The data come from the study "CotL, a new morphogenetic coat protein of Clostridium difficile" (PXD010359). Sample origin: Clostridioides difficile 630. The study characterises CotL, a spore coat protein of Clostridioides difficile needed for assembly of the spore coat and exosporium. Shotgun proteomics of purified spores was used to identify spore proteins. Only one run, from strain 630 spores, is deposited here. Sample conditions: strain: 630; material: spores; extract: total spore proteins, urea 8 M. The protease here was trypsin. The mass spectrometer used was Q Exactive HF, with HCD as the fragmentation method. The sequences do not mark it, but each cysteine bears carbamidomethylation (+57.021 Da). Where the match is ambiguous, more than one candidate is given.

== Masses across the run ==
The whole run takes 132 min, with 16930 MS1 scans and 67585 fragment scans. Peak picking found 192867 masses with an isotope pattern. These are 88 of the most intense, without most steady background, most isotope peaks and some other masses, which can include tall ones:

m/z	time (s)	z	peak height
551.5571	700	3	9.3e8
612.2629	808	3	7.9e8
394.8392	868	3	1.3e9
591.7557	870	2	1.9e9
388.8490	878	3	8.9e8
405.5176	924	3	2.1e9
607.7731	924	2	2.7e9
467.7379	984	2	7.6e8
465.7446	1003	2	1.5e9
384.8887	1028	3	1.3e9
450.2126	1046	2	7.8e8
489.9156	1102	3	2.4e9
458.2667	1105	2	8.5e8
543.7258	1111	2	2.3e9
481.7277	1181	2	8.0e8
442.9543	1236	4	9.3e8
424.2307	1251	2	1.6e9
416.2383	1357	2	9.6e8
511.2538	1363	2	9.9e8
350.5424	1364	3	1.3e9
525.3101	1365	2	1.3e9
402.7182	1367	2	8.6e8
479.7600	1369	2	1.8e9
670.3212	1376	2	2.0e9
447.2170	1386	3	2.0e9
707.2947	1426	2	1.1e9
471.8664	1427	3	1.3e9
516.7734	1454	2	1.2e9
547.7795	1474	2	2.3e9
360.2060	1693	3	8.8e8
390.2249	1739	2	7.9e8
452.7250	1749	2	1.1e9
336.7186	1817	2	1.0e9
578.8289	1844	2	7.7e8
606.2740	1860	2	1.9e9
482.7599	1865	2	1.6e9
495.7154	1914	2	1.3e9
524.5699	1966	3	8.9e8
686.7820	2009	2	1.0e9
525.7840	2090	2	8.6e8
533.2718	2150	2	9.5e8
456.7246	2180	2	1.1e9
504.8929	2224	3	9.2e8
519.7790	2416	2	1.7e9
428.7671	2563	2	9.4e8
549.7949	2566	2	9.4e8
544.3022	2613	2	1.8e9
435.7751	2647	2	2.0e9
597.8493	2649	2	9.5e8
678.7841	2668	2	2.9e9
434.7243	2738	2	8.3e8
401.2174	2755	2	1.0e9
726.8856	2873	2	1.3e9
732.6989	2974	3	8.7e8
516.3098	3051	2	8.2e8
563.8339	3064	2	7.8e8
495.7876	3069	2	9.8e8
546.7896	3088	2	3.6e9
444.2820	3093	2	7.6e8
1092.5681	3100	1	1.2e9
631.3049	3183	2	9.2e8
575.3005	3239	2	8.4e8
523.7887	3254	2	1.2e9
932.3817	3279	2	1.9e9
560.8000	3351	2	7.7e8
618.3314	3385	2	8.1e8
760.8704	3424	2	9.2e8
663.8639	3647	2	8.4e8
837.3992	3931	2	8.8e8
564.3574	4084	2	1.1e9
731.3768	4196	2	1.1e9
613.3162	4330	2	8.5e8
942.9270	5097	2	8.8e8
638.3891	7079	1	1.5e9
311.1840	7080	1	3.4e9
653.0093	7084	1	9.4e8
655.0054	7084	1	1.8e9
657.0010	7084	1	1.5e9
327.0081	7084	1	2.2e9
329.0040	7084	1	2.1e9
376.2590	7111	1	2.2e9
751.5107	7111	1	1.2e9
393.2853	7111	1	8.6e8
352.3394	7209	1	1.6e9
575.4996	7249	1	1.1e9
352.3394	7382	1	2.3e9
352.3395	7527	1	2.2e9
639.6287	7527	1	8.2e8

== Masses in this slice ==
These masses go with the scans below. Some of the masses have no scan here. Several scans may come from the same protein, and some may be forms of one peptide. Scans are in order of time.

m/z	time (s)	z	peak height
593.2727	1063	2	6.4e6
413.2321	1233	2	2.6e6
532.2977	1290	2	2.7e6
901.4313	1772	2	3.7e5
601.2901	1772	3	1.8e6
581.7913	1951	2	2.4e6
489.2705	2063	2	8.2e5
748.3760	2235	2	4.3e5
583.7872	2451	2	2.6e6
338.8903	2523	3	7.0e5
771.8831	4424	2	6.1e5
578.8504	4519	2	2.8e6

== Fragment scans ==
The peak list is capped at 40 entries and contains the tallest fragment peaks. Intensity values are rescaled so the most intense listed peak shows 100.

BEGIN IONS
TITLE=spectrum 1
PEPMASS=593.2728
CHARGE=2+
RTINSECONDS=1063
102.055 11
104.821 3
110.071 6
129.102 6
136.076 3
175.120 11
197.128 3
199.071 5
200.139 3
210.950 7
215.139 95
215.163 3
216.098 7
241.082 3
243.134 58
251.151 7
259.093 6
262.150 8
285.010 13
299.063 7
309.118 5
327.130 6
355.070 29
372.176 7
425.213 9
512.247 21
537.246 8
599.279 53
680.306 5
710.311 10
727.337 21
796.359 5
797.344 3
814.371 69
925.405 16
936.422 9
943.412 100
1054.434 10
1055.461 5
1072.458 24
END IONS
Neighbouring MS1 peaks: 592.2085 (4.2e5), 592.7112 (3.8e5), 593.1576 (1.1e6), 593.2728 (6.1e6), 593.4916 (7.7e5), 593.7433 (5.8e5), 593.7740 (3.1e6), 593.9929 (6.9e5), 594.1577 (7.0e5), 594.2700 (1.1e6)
Matched peaks: 175.12 = y(1) | 262.15 = y(2) | 425.21 = y(3) | 512.25 = y(4) | 599.28 = y(5) | 727.34 = y(6) | 814.37 = y(7) | 943.41 = y(8) | 1072.46 = y(9) | 243.13 = b(2) | 372.18 = b(3) | 710.31 = y(6)-NH3 | 796.36 = y(7)-H2O | 797.34 = y(7)-NH3 | 925.41 = y(8)-H2O | 215.14 = a(2) | 216.10 = int(SQ) | 241.08 = int(EE-H2O) | 259.09 = int(EE) | 102.06 = immonium E | 136.08 = immonium Y
Sequences that fit:
* LEESQSSYSR | 0.99
From: histidine kinase (CD630_24920, Q182H8)

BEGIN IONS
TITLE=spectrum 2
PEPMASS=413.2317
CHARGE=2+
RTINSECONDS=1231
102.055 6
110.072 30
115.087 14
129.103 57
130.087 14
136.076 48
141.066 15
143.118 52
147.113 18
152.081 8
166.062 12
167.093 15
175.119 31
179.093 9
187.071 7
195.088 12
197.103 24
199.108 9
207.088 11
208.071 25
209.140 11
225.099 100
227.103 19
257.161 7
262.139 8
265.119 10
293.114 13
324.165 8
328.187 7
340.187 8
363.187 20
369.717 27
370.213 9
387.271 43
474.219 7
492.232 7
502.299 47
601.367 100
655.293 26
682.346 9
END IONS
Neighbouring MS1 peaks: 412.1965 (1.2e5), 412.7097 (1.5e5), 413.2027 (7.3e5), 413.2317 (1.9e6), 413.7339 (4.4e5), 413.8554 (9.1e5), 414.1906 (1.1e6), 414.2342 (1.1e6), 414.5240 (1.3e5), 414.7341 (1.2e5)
Matched peaks: 175.12 = y(1) | 387.27 = y(3) | 502.30 = y(4) | 601.37 = y(5) | 369.72 = y(6) 2+ | 225.10 = b(2) | 324.17 = b(3) | 257.16 = y(2)-NH3 | 207.09 = b(2)-H2O | 197.10 = a(2) | 328.19 = int(VDL) | 110.07 = immonium H
Sequences that fit:
* SHVDLVR | 0.99
From: histidine kinase (CD630_24920, Q182H8)

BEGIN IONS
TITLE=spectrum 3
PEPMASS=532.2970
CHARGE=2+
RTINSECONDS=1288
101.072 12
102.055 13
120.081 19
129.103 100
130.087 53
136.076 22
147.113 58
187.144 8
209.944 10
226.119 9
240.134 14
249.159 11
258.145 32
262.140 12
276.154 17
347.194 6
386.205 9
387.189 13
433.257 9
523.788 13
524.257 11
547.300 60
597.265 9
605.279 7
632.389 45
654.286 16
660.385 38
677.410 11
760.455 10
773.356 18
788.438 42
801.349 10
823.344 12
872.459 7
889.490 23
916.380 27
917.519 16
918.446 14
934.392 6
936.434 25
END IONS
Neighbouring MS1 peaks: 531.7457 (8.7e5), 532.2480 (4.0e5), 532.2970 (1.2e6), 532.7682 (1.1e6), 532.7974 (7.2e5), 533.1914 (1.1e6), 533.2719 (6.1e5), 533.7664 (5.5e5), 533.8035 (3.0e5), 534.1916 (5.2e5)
Matched peaks: 147.11 = y(1) | 276.15 = y(2) | 433.26 = b(3) | 547.30 = b(4) | 660.39 = b(5) | 788.44 = b(6) | 129.10 = y(1)-H2O | 130.09 = y(1)-NH3 | 258.15 = y(2)-H2O | 386.21 = y(3)-H2O | 387.19 = y(3)-NH3 | 632.39 = a(5) | 523.79 = precursor-NH3 2+ | 101.07 = immonium Q | 102.06 = immonium E | 136.08 = immonium Y
Sequences that fit:
* RIYNIQEK | 0.99
From: histidine kinase (CD630_24920, Q182H8)

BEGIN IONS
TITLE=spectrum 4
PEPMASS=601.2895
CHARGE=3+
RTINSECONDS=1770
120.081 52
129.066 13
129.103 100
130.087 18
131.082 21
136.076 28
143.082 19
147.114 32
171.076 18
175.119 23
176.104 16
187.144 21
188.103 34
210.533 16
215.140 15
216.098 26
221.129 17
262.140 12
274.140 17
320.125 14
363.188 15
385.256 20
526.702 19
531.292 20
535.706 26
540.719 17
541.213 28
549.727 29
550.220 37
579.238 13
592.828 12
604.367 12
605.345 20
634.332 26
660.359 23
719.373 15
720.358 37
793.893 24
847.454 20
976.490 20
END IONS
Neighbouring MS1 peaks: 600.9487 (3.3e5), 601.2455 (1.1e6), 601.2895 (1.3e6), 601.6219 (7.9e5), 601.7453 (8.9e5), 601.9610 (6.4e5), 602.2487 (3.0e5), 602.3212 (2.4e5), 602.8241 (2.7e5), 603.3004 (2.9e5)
Matched peaks: 147.11 = y(1) | 262.14 = y(2) | 363.19 = y(3) | 604.37 = y(5) | 847.45 = y(7) | 976.49 = y(8) | 634.33 = y(10) 2+ | 793.89 = y(13) 2+ | 216.10 = b(2) | 129.10 = y(1)-H2O | 130.09 = y(1)-NH3 | 188.10 = a(2) | 320.13 = int(FGD) | 120.08 = immonium F | 136.08 = immonium Y
Sequences that fit:
* NTFGDYKEQDKLTDK | 0.99
From: histidine kinase (CD630_24920, Q182H8)

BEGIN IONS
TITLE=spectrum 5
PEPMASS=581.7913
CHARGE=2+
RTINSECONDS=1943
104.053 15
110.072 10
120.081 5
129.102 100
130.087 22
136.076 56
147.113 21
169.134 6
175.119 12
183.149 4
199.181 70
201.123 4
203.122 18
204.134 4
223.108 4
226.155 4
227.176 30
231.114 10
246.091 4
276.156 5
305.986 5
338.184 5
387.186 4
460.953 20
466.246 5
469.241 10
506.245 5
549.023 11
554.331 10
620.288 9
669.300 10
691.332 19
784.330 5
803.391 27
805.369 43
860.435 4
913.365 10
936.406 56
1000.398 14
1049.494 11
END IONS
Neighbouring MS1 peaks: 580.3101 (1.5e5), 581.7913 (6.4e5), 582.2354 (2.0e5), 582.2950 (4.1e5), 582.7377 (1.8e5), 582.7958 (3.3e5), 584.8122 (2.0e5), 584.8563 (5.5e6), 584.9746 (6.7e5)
Matched peaks: 147.11 = y(1) | 276.16 = y(2) | 506.25 = y(4) | 620.29 = y(5) | 691.33 = y(6) | 805.37 = y(7) | 936.41 = y(8) | 1049.49 = y(9) | 227.18 = b(2) | 129.10 = y(1)-H2O | 130.09 = y(1)-NH3 | 387.19 = y(3)-H2O | 199.18 = a(2) | 246.09 = int(MN) | 104.05 = immonium M
Sequences that fit:
* LLMNANTEEK | 0.99
From: histidine kinase (CD630_24920, Q182H8)

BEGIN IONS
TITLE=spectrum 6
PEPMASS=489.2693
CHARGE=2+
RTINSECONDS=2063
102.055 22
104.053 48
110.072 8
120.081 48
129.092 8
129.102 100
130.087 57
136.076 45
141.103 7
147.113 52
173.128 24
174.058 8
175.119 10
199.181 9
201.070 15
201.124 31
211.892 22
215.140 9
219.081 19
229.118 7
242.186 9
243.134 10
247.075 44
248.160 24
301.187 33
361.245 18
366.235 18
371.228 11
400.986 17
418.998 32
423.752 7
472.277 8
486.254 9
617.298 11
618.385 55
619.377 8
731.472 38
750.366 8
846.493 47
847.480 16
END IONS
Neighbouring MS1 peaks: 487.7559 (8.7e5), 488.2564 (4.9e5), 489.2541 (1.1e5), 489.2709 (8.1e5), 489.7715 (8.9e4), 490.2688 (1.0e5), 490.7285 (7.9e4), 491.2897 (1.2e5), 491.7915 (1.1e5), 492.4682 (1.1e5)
Matched peaks: 147.11 = y(1) | 248.16 = y(2) | 361.25 = y(3) | 618.39 = y(5) | 731.47 = y(6) | 366.24 = y(6) 2+ | 846.49 = y(7) | 423.75 = y(7) 2+ | 247.08 = b(2) | 617.30 = b(5) | 129.10 = y(1)-H2O | 130.09 = y(1)-NH3 | 472.28 = y(4)-H2O | 301.19 = y(5)-NH3 2+ | 219.08 = a(2) | 201.12 = int(DI-CO) | 215.14 = int(IT) | 229.12 = int(DI) | 242.19 = int(IK) | 243.13 = int(EI) | 371.23 = int(IKE) | 486.25 = int(DIKE) | 102.06 = immonium E | 104.05 = immonium M
Sequences that fit:
* MDIKEITK | 0.99
From: Peptidase, M20D family (CD630_10860, Q18AU1)

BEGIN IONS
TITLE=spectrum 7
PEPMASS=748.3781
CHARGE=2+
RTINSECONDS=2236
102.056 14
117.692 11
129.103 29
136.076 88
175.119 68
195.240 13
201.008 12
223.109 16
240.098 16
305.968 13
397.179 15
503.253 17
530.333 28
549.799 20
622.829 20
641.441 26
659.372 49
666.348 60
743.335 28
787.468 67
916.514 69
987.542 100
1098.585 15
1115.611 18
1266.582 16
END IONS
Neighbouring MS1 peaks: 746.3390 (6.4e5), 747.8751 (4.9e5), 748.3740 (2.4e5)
Matched peaks: 175.12 = y(1) | 530.33 = y(4) | 659.37 = y(5) | 787.47 = y(6) | 916.51 = y(7) | 987.54 = y(8) | 1115.61 = y(9) | 622.83 = y(10) 2+ | 666.35 = y(11) 2+ | 1098.59 = y(9)-NH3 | 549.80 = y(9)-NH3 2+ | 223.11 = a(2) | 102.06 = immonium E | 136.08 = immonium Y
Sequences that fit:
* YSEQAEKELLER as its M+1 isotope | 0.99
From: histidine kinase (CD630_24920, Q182H8)

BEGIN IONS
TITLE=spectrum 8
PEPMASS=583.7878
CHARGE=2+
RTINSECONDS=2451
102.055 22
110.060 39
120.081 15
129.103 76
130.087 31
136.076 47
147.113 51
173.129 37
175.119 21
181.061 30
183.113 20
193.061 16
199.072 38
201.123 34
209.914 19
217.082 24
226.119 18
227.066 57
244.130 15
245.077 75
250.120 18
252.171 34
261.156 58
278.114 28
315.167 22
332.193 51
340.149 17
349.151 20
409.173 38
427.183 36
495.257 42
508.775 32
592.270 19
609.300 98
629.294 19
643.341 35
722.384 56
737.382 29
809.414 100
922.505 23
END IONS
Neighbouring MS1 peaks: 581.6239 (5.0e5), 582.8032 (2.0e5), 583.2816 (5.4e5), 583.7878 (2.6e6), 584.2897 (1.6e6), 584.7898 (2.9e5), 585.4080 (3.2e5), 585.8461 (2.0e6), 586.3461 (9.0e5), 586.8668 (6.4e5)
Matched peaks: 147.11 = y(1) | 261.16 = y(2) | 332.19 = y(3) | 495.26 = y(4) | 609.30 = y(5) | 722.38 = y(6) | 809.41 = y(7) | 922.51 = y(8) | 245.08 = b(2) | 129.10 = y(1)-H2O | 130.09 = y(1)-NH3 | 244.13 = y(2)-NH3 | 315.17 = y(3)-NH3 | 592.27 = y(5)-NH3 | 227.07 = b(2)-H2O | 340.15 = b(3)-H2O | 427.18 = b(4)-H2O | 102.06 = a(1) | 217.08 = a(2) | 173.13 = int(LS-CO) | 183.11 = int(LS-H2O) | 201.12 = int(LS) | 250.12 = int(NY-CO) | 278.11 = int(NY) | 349.15 = int(NYA) | 136.08 = immonium Y
Sequences that fit:
* EDLSINYANK | 0.99
From: histidine kinase (CD630_24920, Q182H8)

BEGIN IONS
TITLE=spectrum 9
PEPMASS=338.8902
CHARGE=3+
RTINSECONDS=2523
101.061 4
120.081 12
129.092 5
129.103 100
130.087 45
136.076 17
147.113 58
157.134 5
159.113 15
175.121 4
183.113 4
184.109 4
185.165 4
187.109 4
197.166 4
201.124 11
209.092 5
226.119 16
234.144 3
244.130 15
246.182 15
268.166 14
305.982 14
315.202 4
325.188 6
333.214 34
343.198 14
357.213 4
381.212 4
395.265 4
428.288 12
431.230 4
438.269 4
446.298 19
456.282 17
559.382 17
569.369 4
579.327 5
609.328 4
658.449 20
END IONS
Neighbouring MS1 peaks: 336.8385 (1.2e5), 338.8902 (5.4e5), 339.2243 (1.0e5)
Matched peaks: 147.11 = y(1) | 246.18 = y(2) | 333.21 = y(3) | 446.30 = y(4) | 559.38 = y(5) | 658.45 = y(6) | 357.21 = b(3) | 456.28 = b(4) | 569.37 = b(5) | 129.10 = y(1)-H2O | 130.09 = y(1)-NH3 | 315.20 = y(3)-H2O | 428.29 = y(4)-H2O | 438.27 = b(4)-H2O | 201.12 = a(2) | 159.11 = int(SV-CO) | 187.11 = int(SV) | 244.13 = int(DK) | 343.20 = int(DKV)
Sequences that fit:
* IDKVIISVK | 0.99
From: histidine kinase (CD630_24920, Q182H8)

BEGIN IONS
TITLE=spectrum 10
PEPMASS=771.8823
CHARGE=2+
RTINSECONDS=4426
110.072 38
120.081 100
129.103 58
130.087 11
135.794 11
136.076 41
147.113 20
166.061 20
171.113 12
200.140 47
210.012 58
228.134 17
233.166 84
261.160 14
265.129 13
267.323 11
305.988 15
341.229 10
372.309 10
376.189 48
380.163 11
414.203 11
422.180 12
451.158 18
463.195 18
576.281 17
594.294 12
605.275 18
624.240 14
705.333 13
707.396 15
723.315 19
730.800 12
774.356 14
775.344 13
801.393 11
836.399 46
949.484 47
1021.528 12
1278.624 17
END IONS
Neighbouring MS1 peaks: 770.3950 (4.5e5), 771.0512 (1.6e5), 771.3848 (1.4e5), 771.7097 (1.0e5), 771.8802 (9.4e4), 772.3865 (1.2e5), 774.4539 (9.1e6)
Matched peaks: none made
Sequences that fit: not identified

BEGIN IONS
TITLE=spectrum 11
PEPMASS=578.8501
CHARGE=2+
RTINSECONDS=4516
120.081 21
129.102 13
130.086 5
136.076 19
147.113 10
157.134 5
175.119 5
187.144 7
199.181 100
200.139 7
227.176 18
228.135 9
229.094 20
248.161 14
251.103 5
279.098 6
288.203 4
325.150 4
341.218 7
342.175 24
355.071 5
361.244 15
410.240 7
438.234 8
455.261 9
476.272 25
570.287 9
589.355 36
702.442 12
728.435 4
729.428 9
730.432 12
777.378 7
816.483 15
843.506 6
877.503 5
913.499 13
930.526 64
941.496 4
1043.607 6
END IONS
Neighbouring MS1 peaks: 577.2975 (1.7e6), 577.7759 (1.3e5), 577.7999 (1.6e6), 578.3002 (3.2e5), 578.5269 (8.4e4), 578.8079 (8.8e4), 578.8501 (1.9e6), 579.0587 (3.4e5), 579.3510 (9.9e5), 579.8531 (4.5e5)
Matched peaks: 147.11 = y(1) | 248.16 = y(2) | 361.24 = y(3) | 476.27 = y(4) | 589.36 = y(5) | 702.44 = y(6) | 816.48 = y(7) | 930.53 = y(8) | 1043.61 = y(9) | 227.18 = b(2) | 341.22 = b(3) | 455.26 = b(4) | 129.10 = y(1)-H2O | 130.09 = y(1)-NH3 | 913.50 = y(8)-NH3 | 438.23 = b(4)-NH3 | 199.18 = a(2) | 200.14 = int(IN-CO) | 228.14 = int(IN) | 229.09 = int(NN) | 342.18 = int(INN)
Sequences that fit:
* LINNIIDLTK | 0.99
From: histidine kinase (CD630_24920, Q182H8)

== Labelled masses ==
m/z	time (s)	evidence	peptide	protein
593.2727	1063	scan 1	LEESQSSYSR	histidine kinase (Q182H8)
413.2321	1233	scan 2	SHVDLVR	histidine kinase (Q182H8)
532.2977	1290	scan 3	RIYNIQEK	histidine kinase (Q182H8)
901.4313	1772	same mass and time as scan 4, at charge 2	NTFGDYKEQDKLTDK	histidine kinase (Q182H8)
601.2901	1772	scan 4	NTFGDYKEQDKLTDK	histidine kinase (Q182H8)
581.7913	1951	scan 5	LLMNANTEEK	histidine kinase (Q182H8)
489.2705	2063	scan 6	MDIKEITK	Peptidase, M20D family (Q18AU1)
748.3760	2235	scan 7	YSEQAEKELLER as its M+1 isotope	histidine kinase (Q182H8)
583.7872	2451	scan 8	EDLSINYANK	histidine kinase (Q182H8)
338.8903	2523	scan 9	IDKVIISVK	histidine kinase (Q182H8)
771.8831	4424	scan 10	unassigned	-
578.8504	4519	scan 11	LINNIIDLTK	histidine kinase (Q182H8)

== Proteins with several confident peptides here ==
- Scans 1, 2, 3, 4, 5, 7, 8, 9 and 11: 9 peptides of histidine kinase (CD630_24920, Q182H8). These scans cover residues 333-347, 514-523, 537-546, 567-576, 637-648, 698-704, 713-722, 806-814 and 895-902 of its 912 residues.